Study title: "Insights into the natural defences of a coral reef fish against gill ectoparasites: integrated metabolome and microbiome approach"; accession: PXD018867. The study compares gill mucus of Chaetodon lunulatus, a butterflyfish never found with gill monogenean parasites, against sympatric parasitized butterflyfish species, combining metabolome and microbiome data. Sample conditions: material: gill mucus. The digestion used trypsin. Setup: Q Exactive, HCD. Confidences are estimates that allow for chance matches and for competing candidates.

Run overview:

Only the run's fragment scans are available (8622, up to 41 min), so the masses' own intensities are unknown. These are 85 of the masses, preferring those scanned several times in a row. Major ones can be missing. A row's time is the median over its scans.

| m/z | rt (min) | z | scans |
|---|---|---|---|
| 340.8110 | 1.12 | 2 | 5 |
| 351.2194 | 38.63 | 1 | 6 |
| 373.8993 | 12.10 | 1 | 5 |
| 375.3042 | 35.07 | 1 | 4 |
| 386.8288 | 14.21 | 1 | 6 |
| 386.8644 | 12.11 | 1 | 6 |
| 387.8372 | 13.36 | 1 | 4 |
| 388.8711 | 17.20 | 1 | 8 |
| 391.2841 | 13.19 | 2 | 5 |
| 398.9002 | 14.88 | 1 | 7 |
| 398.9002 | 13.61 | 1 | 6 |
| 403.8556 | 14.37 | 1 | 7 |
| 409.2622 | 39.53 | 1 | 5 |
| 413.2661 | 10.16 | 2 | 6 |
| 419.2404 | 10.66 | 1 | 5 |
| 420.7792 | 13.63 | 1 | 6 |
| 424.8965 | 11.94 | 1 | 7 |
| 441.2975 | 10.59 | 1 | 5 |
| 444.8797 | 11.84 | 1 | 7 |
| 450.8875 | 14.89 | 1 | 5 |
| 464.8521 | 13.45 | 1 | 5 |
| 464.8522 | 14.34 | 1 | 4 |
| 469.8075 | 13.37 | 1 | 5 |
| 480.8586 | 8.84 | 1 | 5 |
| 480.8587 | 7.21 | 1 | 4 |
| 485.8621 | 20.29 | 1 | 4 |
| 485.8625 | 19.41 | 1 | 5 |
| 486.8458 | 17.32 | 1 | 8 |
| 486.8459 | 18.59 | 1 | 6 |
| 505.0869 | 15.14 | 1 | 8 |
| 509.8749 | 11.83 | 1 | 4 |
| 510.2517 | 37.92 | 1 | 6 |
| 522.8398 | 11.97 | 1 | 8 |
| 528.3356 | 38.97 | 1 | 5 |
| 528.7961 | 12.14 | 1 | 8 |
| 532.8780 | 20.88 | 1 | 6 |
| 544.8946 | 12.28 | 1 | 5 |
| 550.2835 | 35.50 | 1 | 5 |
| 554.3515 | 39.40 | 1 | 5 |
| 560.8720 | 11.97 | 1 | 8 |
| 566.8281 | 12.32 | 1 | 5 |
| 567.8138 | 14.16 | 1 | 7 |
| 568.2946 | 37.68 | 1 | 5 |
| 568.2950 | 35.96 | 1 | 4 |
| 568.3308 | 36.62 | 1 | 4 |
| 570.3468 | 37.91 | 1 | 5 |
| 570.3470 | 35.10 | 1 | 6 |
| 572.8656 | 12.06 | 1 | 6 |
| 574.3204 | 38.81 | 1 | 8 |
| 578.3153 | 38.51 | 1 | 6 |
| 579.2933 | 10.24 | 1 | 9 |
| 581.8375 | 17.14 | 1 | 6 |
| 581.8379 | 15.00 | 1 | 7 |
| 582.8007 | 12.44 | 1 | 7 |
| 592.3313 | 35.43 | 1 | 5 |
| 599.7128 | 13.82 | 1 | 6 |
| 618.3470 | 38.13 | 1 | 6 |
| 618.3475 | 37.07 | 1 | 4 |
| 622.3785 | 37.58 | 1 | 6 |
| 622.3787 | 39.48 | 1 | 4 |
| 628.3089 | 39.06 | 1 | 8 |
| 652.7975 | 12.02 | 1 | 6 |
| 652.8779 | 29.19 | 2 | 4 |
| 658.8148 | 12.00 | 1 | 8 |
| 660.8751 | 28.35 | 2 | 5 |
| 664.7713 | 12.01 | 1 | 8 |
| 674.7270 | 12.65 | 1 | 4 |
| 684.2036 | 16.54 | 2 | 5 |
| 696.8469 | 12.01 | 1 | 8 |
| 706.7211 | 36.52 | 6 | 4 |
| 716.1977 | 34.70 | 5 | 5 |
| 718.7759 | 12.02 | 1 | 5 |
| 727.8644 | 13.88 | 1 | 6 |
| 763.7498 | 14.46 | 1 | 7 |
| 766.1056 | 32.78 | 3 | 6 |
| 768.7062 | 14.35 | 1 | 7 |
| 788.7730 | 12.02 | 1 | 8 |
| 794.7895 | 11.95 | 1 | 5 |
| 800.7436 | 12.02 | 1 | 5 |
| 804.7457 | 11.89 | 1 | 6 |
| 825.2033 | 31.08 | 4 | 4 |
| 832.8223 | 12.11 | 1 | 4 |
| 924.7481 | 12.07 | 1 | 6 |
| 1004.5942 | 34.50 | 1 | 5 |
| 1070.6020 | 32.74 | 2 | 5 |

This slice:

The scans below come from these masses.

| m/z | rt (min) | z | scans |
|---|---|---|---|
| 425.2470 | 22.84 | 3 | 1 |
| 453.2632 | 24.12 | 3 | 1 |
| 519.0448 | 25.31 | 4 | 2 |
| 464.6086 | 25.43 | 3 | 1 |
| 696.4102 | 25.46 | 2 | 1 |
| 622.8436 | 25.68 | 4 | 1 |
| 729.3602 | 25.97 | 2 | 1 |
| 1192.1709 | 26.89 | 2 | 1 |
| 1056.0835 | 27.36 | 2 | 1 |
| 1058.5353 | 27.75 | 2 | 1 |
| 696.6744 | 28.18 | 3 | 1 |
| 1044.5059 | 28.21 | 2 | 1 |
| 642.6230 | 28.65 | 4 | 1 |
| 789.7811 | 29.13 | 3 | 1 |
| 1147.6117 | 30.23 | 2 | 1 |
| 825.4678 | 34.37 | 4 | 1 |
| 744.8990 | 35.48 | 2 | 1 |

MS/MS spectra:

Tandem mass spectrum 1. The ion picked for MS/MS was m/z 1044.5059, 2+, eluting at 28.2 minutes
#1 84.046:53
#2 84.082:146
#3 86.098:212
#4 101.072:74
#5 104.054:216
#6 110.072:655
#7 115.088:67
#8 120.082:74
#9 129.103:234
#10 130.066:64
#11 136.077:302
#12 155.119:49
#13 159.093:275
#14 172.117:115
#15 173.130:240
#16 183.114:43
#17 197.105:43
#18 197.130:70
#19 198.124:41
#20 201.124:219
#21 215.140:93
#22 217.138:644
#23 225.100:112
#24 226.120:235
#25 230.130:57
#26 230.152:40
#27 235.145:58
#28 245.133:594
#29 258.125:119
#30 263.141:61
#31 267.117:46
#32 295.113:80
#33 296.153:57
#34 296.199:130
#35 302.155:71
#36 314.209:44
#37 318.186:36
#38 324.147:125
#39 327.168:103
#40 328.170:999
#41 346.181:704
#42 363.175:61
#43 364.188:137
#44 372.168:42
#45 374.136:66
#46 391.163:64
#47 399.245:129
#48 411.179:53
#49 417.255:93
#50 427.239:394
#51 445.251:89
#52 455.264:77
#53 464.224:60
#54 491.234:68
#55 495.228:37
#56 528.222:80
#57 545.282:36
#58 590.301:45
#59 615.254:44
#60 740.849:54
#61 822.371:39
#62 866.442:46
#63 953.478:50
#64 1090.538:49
Peptide: MLTVYPQTKTYFSHWAD - moderate, 80%
Assigned peaks: 391.163 [y3], 528.222 [y4], 615.254 [y5], 740.849 [y12(2+)], 245.133 [b2], 346.181 [b3], 445.251 [b4], 328.170 [b3-H2O], 427.239 [b4-H2O], 590.301 [b5-H2O], 217.138 [a2], 318.186 [a3], 417.255 [a4], 173.130 [internal TV-CO], 183.114 [internal TV-H2O], 197.105 [internal SH-CO], 197.130 [internal LT-H2O], 198.124 [internal PQ-CO], 201.124 [internal TV], 215.140 [internal LT], 225.100 [internal SH], 226.120 [internal PQ], 230.130 [internal WA-CO], 230.152 [internal TK], 235.145 [internal VY-CO], 258.125 [internal WA], 263.141 [internal VY], 296.153 [internal HW-CO], 296.199 [internal LTV-H2O], 314.209 [internal LTV], 324.147 [internal HW], 327.168 [internal PQT], 364.188 [internal TVY], 372.168 [internal FSH], 411.179 [internal SHW], 455.264 [internal PQTK], 84.046 [imm. Q-NH3], 84.082 [imm. K-NH3], 86.098 [imm. L/I], 101.072 [imm. Q], 104.054 [imm. M], 110.072 [imm. H], 120.082 [imm. F], 136.077 [imm. Y], 159.093 [imm. W]

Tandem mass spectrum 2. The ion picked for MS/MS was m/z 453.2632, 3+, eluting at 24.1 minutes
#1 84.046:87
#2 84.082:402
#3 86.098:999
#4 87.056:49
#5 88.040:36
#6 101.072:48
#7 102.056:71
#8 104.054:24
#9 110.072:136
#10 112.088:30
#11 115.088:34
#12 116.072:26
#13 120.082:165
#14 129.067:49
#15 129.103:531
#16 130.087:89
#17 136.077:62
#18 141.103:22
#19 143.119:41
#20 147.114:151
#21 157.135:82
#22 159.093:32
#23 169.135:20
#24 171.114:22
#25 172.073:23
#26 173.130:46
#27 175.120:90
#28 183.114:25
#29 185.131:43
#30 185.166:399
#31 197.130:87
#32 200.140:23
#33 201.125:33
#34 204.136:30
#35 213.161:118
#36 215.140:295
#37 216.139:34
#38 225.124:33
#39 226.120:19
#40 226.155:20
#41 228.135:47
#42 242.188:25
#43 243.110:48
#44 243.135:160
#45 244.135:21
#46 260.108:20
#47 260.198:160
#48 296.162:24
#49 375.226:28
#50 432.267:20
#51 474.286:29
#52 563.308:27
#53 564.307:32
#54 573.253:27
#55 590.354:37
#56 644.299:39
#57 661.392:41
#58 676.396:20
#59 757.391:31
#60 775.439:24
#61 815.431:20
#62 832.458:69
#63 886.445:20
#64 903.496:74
Peptide: VLELAGNASKDLK - very high, 99%
Assigned peaks: 147.114 [y1], 260.198 [y2], 375.226 [y3], 590.354 [y5], 661.392 [y6], 775.439 [y7], 832.458 [y8], 903.496 [y9], 213.161 [b2], 129.103 [y1-H2O], 130.087 [y1-NH3], 242.188 [y2-H2O], 815.431 [y8-NH3], 564.307 [y11-H2O(2+)], 185.166 [a2], 101.072 [internal AG-CO], 129.067 [internal AG], 157.135 [internal LA-CO], 172.073 [internal GN], 185.131 [internal LA], 215.140 [internal LE-CO], 225.124 [internal LE-H2O], 243.110 [internal AGN], 243.135 [internal LE], 84.046 [imm. E-H2O], 84.082 [imm. K-NH3], 86.098 [imm. L/I], 87.056 [imm. N], 88.040 [imm. D], 102.056 [imm. E]

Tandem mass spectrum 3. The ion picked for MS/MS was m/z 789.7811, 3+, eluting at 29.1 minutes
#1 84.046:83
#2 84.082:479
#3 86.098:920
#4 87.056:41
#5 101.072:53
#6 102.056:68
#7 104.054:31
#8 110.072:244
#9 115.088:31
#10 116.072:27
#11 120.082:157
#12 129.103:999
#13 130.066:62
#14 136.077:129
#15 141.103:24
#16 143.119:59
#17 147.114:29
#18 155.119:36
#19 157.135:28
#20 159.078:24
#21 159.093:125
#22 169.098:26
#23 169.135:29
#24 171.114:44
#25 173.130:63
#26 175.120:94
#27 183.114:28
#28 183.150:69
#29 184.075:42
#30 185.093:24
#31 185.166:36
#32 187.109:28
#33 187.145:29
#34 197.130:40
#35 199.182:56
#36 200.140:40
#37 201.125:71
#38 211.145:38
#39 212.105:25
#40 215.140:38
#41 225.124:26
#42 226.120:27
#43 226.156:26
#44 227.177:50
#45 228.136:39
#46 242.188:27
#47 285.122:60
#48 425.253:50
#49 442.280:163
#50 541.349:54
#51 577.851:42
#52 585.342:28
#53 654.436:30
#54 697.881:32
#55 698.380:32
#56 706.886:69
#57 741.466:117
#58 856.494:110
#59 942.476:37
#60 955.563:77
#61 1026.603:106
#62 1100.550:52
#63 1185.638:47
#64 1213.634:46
Peptide: ISVREPMQ[Deamidated]TGIKAVDSLVPIGR - high, 90%
Assigned peaks: 175.120 [y1], 442.280 [y4], 541.349 [y5], 654.436 [y6], 741.466 [y7], 856.494 [y8], 955.563 [y9], 1026.603 [y10], 577.851 [y11(2+)], 201.125 [b2], 585.342 [b5], 942.476 [b8], 1100.550 [b10], 1213.634 [b11], 706.886 [b13(2+)], 425.253 [y4-NH3], 183.114 [b2-H2O], 697.881 [b13-H2O(2+)], 698.380 [b13-NH3(2+)], 173.130 [a2], 1185.638 [a11], 84.046 [imm. E-H2O], 84.082 [imm. K-NH3], 86.098 [imm. L/I], 102.056 [imm. E], 104.054 [imm. M]

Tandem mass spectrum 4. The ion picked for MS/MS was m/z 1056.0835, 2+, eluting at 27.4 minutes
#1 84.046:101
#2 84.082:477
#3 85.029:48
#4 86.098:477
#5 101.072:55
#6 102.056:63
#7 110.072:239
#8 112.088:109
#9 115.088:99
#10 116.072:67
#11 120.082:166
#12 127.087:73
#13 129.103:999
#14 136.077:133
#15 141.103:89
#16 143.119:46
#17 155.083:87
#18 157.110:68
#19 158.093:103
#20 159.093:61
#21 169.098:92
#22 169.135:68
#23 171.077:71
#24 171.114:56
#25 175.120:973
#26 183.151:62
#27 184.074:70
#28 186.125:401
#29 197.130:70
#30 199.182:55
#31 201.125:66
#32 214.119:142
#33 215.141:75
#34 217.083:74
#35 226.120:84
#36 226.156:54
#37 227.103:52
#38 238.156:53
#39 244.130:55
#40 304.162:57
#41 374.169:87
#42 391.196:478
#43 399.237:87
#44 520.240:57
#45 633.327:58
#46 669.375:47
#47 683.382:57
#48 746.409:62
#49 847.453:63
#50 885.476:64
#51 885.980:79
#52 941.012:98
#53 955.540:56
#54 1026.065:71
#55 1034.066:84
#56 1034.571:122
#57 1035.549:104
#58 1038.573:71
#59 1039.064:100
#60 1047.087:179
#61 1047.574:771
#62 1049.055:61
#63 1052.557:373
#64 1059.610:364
Peptide: NVKGPVREGDVLTLLESER - very high, 99%
Assigned peaks: 175.120 [y1], 304.162 [y2], 391.196 [y3], 520.240 [y4], 633.327 [y5], 746.409 [y6], 847.453 [y7], 1059.610 [y9], 885.476 [y16(2+)], 214.119 [b2], 399.237 [b4], 1052.557 [b10], 683.382 [b13(2+)], 157.110 [y1-H2O], 158.093 [y1-NH3], 374.169 [y3-NH3], 941.012 [y17-NH3(2+)], 186.125 [a2], 1047.087 [precursor-H2O(2+)], 1047.574 [precursor-NH3(2+)], 127.087 [internal GP-CO], 155.083 [internal GP], 169.135 [internal PV-CO], 197.130 [internal PV], 215.141 [internal LT], 217.083 [internal ES], 84.046 [imm. E-H2O], 84.082 [imm. K-NH3], 86.098 [imm. L/I], 102.056 [imm. E], 112.088 [imm. R-NH3], 885.980 [y16(2+) M+1]

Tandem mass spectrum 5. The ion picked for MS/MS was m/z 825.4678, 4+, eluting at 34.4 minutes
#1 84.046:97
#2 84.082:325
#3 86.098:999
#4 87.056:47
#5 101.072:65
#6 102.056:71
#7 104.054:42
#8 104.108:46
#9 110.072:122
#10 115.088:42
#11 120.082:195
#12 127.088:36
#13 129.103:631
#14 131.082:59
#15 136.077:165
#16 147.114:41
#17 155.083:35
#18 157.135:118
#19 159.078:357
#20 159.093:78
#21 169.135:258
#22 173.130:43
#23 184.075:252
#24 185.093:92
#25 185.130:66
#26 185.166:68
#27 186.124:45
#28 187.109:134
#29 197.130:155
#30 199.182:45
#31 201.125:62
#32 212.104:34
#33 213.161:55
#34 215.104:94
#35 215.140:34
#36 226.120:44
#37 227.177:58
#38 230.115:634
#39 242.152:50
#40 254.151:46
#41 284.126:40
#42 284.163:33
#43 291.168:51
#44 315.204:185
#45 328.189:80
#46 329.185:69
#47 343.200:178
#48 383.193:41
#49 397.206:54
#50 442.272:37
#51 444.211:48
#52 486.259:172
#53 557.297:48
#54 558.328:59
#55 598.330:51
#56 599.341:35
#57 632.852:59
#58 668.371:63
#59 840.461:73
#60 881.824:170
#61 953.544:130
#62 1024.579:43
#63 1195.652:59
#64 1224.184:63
Peptide: TGAIVDVPVGEELLGRVVDALGNAID[Dehydrated]GKGPIGSK - very low, 20%; alternatively TGAIVDVPVGEELLGRVVDALGNAID[Dehydrated]GKGPLGSK - very low, 20%
Mass alone cannot separate the I and L versions.
Assigned peaks, taking the likeliest candidate: 147.114 [y1], 291.168 [y3], 558.328 [y6], 840.461 [y9], 953.544 [y10], 1024.579 [y11], 1195.652 [y13], 598.330 [y13(2+)], 1224.184 [y25(2+)], 881.824 [y27(3+)], 159.078 [b2], 230.115 [b3], 343.200 [b4], 442.272 [b5], 557.297 [b6], 129.103 [y1-H2O], 242.152 [y5-H2O(2+)], 212.104 [b3-H2O], 131.082 [a2], 315.204 [a4], 127.088 [internal GP-CO], 155.083 [internal GP], 157.135 [internal AI-CO], 169.135 [internal VP-CO], 185.130 [internal AI], 185.166 [internal IV-CO], 186.124 [internal GK], 187.109 [internal VD-CO], 197.130 [internal VP], 199.182 [internal LL-CO], 213.161 [internal IV], 215.104 [internal VD], 227.177 [internal LL], 254.151 [internal PVG], 328.189 [internal IVD], 383.193 [internal PVGE], 84.046 [imm. E-H2O], 84.082 [imm. K-NH3], 86.098 [imm. L/I], 87.056 [imm. N], 102.056 [imm. E]

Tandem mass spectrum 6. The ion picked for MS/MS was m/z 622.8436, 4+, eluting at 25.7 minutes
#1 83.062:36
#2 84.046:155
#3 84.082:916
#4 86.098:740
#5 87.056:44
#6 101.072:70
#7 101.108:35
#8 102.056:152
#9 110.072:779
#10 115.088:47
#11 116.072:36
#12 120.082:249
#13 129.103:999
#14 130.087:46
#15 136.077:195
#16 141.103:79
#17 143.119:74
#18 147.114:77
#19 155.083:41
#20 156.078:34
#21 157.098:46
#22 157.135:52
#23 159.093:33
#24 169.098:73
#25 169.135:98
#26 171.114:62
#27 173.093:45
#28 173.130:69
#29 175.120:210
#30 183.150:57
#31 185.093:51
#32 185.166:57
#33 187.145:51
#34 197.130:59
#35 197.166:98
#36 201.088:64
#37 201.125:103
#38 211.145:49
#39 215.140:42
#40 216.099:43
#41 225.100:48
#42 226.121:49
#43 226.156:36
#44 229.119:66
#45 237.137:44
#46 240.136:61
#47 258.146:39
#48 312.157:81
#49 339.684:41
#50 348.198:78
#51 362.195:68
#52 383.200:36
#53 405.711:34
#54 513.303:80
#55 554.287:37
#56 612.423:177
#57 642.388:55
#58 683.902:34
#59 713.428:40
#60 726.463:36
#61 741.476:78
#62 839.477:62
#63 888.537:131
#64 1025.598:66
Peptide: KISQEHSPVDLEVHFEPLVKR isolated at M+1 - high, 90%
Assigned peaks: 175.120 [y1], 612.423 [y5], 888.537 [y7], 1025.598 [y8], 513.303 [y8(2+)], 683.902 [y11(2+)], 839.477 [y14(2+)], 362.195 [b6(2+)], 405.711 [b7(2+)], 101.108 [a1], 312.157 [internal PVD], 554.287 [internal PVDLE], 84.046 [imm. E-H2O], 84.082 [imm. K-NH3], 86.098 [imm. L/I], 101.072 [imm. Q], 102.056 [imm. E], 110.072 [imm. H], 120.082 [imm. F]

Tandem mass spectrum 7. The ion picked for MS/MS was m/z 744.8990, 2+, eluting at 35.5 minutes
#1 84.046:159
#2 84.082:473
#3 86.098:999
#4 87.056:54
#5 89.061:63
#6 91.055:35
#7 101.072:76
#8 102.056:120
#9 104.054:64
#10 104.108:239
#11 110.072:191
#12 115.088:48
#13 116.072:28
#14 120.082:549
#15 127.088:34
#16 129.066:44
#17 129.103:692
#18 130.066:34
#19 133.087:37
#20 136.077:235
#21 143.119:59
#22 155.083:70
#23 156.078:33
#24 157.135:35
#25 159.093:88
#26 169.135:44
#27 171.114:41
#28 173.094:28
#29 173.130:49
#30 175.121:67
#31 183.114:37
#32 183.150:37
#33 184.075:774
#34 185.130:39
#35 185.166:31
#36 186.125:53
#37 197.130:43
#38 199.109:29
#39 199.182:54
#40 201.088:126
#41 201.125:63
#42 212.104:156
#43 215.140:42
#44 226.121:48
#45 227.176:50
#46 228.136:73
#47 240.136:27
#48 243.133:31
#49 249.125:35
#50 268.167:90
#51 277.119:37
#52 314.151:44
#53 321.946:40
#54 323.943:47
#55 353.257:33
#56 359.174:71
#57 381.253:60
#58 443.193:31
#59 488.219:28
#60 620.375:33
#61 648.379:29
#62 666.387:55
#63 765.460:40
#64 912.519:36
Peptide: PGILLGDVFPNFEA - low, 40%
Assigned peaks: 155.083 [b2], 268.167 [b3], 381.253 [b4], 666.387 [b7], 765.460 [b8], 912.519 [b9], 201.088 [y2-H2O], 648.379 [b7-H2O], 127.088 [a2], 353.257 [a4], 359.174 [internal FPN], 488.219 [internal PNFE], 84.046 [imm. E-H2O], 86.098 [imm. L/I], 87.056 [imm. N], 102.056 [imm. E], 120.082 [imm. F]

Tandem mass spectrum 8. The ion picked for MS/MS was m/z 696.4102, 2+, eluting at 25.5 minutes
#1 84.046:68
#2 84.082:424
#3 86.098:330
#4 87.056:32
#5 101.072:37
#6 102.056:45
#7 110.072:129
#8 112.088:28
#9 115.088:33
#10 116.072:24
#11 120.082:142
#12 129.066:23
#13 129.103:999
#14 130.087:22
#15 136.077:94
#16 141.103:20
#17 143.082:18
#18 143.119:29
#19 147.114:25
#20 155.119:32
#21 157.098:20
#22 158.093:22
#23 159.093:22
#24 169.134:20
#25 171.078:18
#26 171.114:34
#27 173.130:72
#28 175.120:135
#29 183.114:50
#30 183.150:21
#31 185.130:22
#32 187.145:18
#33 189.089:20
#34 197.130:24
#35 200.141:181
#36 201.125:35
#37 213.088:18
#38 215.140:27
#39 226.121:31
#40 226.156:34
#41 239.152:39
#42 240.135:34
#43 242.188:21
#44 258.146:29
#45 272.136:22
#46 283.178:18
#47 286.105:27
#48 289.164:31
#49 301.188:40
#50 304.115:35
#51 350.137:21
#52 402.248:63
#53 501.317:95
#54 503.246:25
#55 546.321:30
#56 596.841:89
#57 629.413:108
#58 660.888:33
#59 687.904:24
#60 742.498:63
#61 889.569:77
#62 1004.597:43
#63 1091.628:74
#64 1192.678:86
Peptide: AKTSDFLKVLNR - very high, 99%
Assigned peaks: 175.120 [y1], 289.164 [y2], 402.248 [y3], 501.317 [y4], 629.413 [y5], 742.498 [y6], 889.569 [y7], 1004.597 [y8], 1091.628 [y9], 546.321 [y9(2+)], 1192.678 [y10], 596.841 [y10(2+)], 660.888 [y11(2+)], 200.141 [b2], 301.188 [b3], 503.246 [b5], 158.093 [y1-NH3], 272.136 [y2-NH3], 183.114 [b2-NH3], 283.178 [b3-H2O], 286.105 [internal TSD-H2O], 304.115 [internal TSD], 350.137 [internal SDF], 84.082 [imm. K-NH3], 86.098 [imm. L/I], 87.056 [imm. N], 112.088 [imm. R-NH3], 120.082 [imm. F]

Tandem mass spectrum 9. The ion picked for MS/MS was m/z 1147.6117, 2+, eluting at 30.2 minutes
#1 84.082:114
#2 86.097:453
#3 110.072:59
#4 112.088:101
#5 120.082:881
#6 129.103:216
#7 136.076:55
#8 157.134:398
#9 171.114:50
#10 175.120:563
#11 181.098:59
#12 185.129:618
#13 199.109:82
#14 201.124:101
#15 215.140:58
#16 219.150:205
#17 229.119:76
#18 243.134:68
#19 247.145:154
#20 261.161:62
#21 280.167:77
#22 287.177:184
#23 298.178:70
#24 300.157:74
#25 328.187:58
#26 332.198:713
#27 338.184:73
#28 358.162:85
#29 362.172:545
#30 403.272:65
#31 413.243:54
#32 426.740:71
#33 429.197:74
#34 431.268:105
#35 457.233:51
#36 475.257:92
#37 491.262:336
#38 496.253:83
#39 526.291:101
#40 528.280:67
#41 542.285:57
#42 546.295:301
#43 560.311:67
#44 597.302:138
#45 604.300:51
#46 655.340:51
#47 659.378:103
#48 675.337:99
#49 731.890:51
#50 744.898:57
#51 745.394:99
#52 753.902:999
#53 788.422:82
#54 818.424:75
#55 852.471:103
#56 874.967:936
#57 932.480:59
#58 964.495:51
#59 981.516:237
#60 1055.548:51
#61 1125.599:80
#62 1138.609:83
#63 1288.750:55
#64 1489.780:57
Peptide: AIFVDLEPTVIDEVRTGTYR - very high, 99%
Assigned peaks: 175.120 [y1], 338.184 [y2], 496.253 [y4], 597.302 [y5], 852.471 [y7], 981.516 [y8], 753.902 [y13(2+)], 818.424 [y14(2+)], 874.967 [y15(2+)], 932.480 [y16(2+)], 1055.548 [y18(2+)], 185.129 [b2], 332.198 [b3], 431.268 [b4], 546.295 [b5], 659.378 [b6], 788.422 [b7], 964.495 [y8-NH3], 1489.780 [y13-NH3], 744.898 [y13-H2O(2+)], 745.394 [y13-NH3(2+)], 528.280 [b5-H2O], 157.134 [a2], 403.272 [a4], 1138.609 [precursor-H2O(2+)], 171.114 [internal PT-CO], 181.098 [internal PT-H2O], 199.109 [internal PT], 201.124 [internal TV], 215.140 [internal LE-CO], 219.150 [internal FV-CO], 229.119 [internal DL], 243.134 [internal LE], 247.145 [internal FV], 261.161 [internal IF], 280.167 [internal PTV-H2O], 298.178 [internal PTV], 328.187 [internal VDL], 358.162 [internal DLE], 362.172 [internal FVD], 457.233 [internal VDLE], 475.257 [internal IFVD], 526.291 [internal PTVID], 86.097 [imm. L/I], 112.088 [imm. R-NH3], 120.082 [imm. F], 136.076 [imm. Y]

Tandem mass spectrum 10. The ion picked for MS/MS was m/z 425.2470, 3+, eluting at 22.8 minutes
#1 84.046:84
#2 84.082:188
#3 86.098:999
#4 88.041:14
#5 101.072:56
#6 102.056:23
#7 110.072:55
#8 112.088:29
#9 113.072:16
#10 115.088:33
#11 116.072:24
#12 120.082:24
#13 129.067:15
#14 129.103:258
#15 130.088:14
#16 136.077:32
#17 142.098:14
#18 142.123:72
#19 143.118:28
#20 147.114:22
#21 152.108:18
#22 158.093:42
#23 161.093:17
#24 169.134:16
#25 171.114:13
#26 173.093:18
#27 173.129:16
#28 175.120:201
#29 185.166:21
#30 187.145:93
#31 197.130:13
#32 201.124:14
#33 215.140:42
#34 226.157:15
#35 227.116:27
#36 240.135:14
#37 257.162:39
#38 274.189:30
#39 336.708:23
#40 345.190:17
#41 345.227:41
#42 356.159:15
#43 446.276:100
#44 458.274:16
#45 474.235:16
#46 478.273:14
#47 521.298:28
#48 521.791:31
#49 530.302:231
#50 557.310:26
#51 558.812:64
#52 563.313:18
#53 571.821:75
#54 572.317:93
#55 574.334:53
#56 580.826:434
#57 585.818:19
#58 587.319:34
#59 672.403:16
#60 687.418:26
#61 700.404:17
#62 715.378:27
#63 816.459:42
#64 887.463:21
Peptide: ITSREIQTAVR - very high, 99%
Assigned peaks: 175.120 [y1], 274.189 [y2], 345.227 [y3], 446.276 [y4], 574.334 [y5], 687.418 [y6], 816.459 [y7], 530.302 [y9(2+)], 580.826 [y10(2+)], 215.140 [b2], 458.274 [b4], 587.319 [b5], 700.404 [b6], 158.093 [y1-NH3], 257.162 [y2-NH3], 557.310 [y5-NH3], 478.273 [y8-NH3(2+)], 521.298 [y9-H2O(2+)], 521.791 [y9-NH3(2+)], 571.821 [y10-H2O(2+)], 572.317 [y10-NH3(2+)], 197.130 [b2-H2O], 187.145 [a2], 672.403 [a6], 143.118 [internal AV-CO], 171.114 [internal AV], 173.093 [internal TA], 345.190 [internal TSR], 474.235 [internal TSRE], 84.046 [imm. E-H2O], 86.098 [imm. L/I], 101.072 [imm. Q], 102.056 [imm. E], 112.088 [imm. R-NH3]

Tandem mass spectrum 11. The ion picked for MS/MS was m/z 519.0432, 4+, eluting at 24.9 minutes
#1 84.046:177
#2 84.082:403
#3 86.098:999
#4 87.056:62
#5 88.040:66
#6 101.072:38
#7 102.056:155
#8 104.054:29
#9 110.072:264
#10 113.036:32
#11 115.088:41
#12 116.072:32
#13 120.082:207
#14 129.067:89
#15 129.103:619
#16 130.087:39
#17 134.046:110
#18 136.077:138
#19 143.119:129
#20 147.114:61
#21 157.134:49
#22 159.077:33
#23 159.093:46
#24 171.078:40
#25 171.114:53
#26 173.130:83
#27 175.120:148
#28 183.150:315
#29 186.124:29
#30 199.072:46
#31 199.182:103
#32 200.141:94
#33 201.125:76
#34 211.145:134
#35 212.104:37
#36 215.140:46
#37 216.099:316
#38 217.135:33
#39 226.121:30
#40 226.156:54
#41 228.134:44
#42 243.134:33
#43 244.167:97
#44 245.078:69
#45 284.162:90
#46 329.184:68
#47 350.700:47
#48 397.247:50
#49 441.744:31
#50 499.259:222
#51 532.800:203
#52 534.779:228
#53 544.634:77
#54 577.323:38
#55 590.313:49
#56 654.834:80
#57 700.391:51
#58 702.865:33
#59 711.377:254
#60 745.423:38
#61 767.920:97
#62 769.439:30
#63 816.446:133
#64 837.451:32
Peptide: TNIIPIIEDARHPHKYR - very high, 99%
Assigned peaks: 175.120 [y1], 700.391 [y5], 350.700 [y5(2+)], 837.451 [y6], 532.800 [y8(2+)], 590.313 [y9(2+)], 654.834 [y10(2+)], 711.377 [y11(2+)], 767.920 [y12(2+)], 816.446 [y13(2+)], 544.634 [y13(3+)], 216.099 [b2], 329.184 [b3], 702.865 [y11-NH3(2+)], 199.072 [b2-NH3], 183.150 [internal IP-CO], 200.141 [internal NI-CO], 211.145 [internal IP], 215.140 [internal IE-CO], 228.134 [internal NI], 243.134 [internal IE], 245.078 [internal ED], 84.046 [imm. E-H2O], 84.082 [imm. K-NH3], 86.098 [imm. L/I], 87.056 [imm. N], 88.040 [imm. D], 102.056 [imm. E], 110.072 [imm. H], 136.077 [imm. Y]

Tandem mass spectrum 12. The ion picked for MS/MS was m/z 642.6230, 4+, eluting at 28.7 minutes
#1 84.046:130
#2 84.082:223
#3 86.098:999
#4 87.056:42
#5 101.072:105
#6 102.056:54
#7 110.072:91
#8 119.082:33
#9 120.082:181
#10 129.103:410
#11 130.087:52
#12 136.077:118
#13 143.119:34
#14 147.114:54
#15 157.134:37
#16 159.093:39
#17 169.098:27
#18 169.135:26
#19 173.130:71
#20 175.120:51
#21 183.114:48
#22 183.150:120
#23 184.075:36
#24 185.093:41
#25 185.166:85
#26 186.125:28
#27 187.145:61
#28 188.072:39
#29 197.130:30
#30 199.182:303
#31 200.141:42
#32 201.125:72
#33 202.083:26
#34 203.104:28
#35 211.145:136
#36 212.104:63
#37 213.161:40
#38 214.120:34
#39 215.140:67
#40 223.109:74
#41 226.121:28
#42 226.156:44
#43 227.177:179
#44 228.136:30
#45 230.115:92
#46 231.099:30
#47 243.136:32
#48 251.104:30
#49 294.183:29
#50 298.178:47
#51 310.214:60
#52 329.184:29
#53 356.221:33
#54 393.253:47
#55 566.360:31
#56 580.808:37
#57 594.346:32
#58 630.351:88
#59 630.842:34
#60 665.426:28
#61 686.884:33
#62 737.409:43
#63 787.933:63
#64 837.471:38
Peptide: LLEPLVTQVTTLVNSSNKGPSNKK - high, 90%
Assigned peaks: 147.114 [y1], 580.808 [y11(2+)], 686.884 [y13(2+)], 737.409 [y14(2+)], 787.933 [y15(2+)], 837.471 [y16(2+)], 227.177 [b2], 356.221 [b3], 566.360 [b5], 665.426 [b6], 129.103 [y1-H2O], 130.087 [y1-NH3], 199.182 [a2], 310.214 [internal PLV], 329.184 [internal VTQ], 84.046 [imm. E-H2O], 84.082 [imm. K-NH3], 86.098 [imm. L/I], 87.056 [imm. N], 101.072 [imm. Q], 102.056 [imm. E]

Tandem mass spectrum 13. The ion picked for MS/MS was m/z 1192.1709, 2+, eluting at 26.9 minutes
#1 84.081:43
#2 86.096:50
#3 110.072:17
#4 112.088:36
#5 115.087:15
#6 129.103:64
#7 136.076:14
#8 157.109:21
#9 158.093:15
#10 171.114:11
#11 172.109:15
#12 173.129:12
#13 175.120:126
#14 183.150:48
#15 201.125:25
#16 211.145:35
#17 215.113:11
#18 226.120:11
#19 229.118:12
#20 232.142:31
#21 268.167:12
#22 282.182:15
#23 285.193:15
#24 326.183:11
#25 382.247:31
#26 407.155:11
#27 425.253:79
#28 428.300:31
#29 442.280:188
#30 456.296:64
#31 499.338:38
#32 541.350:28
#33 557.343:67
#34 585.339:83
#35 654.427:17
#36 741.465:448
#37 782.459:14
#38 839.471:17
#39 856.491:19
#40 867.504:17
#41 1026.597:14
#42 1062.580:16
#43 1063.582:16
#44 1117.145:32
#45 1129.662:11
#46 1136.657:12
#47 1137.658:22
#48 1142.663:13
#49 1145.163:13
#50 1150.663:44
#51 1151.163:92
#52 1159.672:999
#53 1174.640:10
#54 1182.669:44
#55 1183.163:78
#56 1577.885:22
Peptide: ISVREPM[Oxidation]QTGIKAVDSLVPIGR isolated at M+1 - high, 95%
Assigned peaks: 175.120 [y1], 232.142 [y2], 442.280 [y4], 541.350 [y5], 654.427 [y6], 741.465 [y7], 856.491 [y8], 1026.597 [y10], 201.125 [b2], 456.296 [b4], 585.339 [b5], 157.109 [y1-H2O], 158.093 [y1-NH3], 215.113 [y2-NH3], 425.253 [y4-NH3], 839.471 [y8-NH3], 1137.658 [y11-NH3], 282.182 [b3-H2O], 173.129 [a2], 428.300 [a4], 557.343 [a5], 1159.672 [precursor-CH4SO(2+)], 1182.669 [precursor-H2O(2+)], 1183.163 [precursor-NH3(2+)], 171.114 [internal GI], 183.150 [internal PI-CO], 211.145 [internal PI], 268.167 [internal PIG], 84.081 [imm. K-NH3], 86.096 [imm. L/I], 112.088 [imm. R-NH3]

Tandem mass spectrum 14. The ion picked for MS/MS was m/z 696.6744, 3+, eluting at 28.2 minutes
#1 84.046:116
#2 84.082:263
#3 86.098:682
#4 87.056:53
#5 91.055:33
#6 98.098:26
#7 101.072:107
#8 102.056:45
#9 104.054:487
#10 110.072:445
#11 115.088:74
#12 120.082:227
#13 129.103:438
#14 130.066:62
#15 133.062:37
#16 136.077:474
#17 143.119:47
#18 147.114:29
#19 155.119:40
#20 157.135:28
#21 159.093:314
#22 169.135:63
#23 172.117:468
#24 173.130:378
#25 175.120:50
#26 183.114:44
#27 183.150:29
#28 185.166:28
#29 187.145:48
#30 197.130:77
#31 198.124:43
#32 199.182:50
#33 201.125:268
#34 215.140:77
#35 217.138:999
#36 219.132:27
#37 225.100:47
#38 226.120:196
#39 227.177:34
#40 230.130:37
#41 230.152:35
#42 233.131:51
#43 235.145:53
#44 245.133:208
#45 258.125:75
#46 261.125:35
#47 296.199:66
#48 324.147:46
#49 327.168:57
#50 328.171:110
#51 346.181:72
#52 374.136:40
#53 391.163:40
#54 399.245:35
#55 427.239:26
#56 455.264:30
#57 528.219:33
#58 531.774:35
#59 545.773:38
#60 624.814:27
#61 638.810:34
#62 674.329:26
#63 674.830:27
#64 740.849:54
Peptide: MLTVYPQTKTYFSHWAD - very low, 35%
Assigned peaks: 391.163 [y3], 528.219 [y4], 740.849 [y12(2+)], 245.133 [b2], 346.181 [b3], 328.171 [b3-H2O], 427.239 [b4-H2O], 217.138 [a2], 173.130 [internal TV-CO], 183.114 [internal TV-H2O], 187.145 [internal LT-CO], 197.130 [internal LT-H2O], 198.124 [internal PQ-CO], 201.125 [internal TV], 215.140 [internal LT], 225.100 [internal SH], 226.120 [internal PQ], 230.130 [internal WA-CO], 230.152 [internal TK], 233.131 [internal YP-CO], 258.125 [internal WA], 261.125 [internal YP], 324.147 [internal HW], 327.168 [internal PQT], 455.264 [internal PQTK], 84.046 [imm. Q-NH3], 84.082 [imm. K-NH3], 86.098 [imm. L/I], 101.072 [imm. Q], 104.054 [imm. M], 110.072 [imm. H], 120.082 [imm. F], 136.077 [imm. Y], 159.093 [imm. W]

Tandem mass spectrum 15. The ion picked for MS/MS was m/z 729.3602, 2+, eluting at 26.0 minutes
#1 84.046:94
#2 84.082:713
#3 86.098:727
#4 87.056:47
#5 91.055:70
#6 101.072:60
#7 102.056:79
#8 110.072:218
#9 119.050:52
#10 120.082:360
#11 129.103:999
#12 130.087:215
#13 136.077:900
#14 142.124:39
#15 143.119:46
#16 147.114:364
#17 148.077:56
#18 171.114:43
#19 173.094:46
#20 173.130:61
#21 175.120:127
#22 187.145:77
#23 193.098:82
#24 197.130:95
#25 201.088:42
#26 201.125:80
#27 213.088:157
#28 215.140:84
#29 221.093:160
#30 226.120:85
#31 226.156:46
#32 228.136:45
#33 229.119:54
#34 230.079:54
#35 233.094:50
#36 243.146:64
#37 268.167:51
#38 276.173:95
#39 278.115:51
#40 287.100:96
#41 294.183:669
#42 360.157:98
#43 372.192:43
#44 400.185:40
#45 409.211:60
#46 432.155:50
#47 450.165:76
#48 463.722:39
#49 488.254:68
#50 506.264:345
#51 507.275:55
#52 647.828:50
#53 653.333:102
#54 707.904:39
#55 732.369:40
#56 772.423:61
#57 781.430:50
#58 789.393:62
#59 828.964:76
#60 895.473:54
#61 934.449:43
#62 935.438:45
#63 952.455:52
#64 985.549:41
Peptide: YGGGDLNKFPDFK - very high, 99%
Assigned peaks: 147.114 [y1], 294.183 [y2], 409.211 [y3], 506.264 [y4], 653.333 [y5], 781.430 [y6], 895.473 [y7], 647.828 [y12(2+)], 221.093 [b2], 278.115 [b3], 450.165 [b5], 952.455 [b9], 129.103 [y1-H2O], 130.087 [y1-NH3], 276.173 [y2-H2O], 488.254 [y4-H2O], 432.155 [b5-H2O], 934.449 [b9-H2O], 935.438 [b9-NH3], 193.098 [a2], 201.125 [internal DL-CO], 213.088 [internal PD], 228.136 [internal LN], 229.119 [internal DL], 230.079 [internal GGD], 243.146 [internal NK], 287.100 [internal GGGD], 360.157 [internal FPD], 400.185 [internal GDLN], 84.082 [imm. K-NH3], 86.098 [imm. L/I], 87.056 [imm. N], 120.082 [imm. F], 136.077 [imm. Y]

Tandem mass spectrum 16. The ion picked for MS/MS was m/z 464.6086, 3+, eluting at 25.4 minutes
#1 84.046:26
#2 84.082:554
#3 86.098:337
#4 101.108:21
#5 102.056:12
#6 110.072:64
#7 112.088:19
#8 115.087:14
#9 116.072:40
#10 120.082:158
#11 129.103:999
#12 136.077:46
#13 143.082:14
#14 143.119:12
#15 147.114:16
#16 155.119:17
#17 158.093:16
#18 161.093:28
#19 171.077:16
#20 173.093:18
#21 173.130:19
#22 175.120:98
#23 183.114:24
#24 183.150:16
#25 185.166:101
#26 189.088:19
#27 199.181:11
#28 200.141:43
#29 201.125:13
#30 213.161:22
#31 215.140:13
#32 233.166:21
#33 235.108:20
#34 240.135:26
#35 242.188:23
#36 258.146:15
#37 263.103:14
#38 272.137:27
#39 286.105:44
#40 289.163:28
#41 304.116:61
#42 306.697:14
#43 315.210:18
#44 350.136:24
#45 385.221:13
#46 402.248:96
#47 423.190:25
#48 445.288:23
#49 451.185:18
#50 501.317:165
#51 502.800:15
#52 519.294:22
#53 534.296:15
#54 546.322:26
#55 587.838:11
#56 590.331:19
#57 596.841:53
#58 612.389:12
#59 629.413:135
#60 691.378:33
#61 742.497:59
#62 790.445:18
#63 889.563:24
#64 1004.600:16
Same neutral mass as scan 8, at another charge and at about the same time. Shared peaks include scan 8's y3, y4, y5, y6, y7, y8, y9(2+) and y10(2+).
Peptide: AKTSDFLKVLNR - very high, 98%
Assigned peaks: 175.120 [y1], 289.163 [y2], 402.248 [y3], 501.317 [y4], 629.413 [y5], 315.210 [y5(2+)], 742.497 [y6], 889.563 [y7], 445.288 [y7(2+)], 1004.600 [y8], 502.800 [y8(2+)], 546.322 [y9(2+)], 596.841 [y10(2+)], 200.141 [b2], 158.093 [y1-NH3], 272.137 [y2-NH3], 385.221 [y3-NH3], 612.389 [y5-NH3], 306.697 [y5-NH3(2+)], 587.838 [y10-H2O(2+)], 183.114 [b2-NH3], 286.105 [internal TSD-H2O], 304.116 [internal TSD], 350.136 [internal SDF], 451.185 [internal TSDF], 84.082 [imm. K-NH3], 86.098 [imm. L/I], 101.108 [imm. K], 112.088 [imm. R-NH3], 120.082 [imm. F]

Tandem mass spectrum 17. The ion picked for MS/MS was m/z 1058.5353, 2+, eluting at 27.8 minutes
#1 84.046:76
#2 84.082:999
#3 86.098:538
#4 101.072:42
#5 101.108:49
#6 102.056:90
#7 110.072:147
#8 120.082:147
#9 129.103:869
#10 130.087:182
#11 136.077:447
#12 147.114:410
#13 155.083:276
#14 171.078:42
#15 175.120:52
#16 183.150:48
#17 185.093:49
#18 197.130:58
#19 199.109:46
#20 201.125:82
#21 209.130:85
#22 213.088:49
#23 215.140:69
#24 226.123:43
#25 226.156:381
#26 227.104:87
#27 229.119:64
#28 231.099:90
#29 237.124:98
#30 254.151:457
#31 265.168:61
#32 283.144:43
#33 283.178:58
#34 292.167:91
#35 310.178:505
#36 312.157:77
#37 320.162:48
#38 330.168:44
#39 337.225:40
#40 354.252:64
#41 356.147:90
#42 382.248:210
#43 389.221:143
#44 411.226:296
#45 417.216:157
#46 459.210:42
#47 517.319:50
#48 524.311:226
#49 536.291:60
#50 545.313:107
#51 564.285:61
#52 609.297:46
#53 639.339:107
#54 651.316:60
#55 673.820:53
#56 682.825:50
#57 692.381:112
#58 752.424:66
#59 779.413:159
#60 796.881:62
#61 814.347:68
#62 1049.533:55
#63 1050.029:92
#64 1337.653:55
Peptide: none found

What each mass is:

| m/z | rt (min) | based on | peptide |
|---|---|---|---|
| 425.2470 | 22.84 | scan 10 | ITSREIQTAVR |
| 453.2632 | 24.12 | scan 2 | VLELAGNASKDLK |
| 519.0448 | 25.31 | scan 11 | TNIIPIIEDARHPHKYR |
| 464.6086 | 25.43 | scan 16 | AKTSDFLKVLNR |
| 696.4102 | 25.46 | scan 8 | AKTSDFLKVLNR |
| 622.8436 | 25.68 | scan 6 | KISQEHSPVDLEVHFEPLVKR isolated at M+1 |
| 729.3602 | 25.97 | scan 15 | YGGGDLNKFPDFK |
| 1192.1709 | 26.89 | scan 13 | ISVREPM[Oxidation]QTGIKAVDSLVPIGR isolated at M+1 |
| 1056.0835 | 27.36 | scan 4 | NVKGPVREGDVLTLLESER |
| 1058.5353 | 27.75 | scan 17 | unlabelled |
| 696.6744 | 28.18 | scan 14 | MLTVYPQTKTYFSHWAD (only a guess) |
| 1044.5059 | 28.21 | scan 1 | MLTVYPQTKTYFSHWAD (uncertain) |
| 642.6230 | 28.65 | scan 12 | LLEPLVTQVTTLVNSSNKGPSNKK |
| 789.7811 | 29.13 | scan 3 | ISVREPMQ[Deamidated]TGIKAVDSLVPIGR |
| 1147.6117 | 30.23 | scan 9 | AIFVDLEPTVIDEVRTGTYR |
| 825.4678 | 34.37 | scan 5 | TGAIVDVPVGEELLGRVVDALGNAID[Dehydrated]GKGPIGSK (only a guess) |
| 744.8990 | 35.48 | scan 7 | PGILLGDVFPNFEA (only a guess) |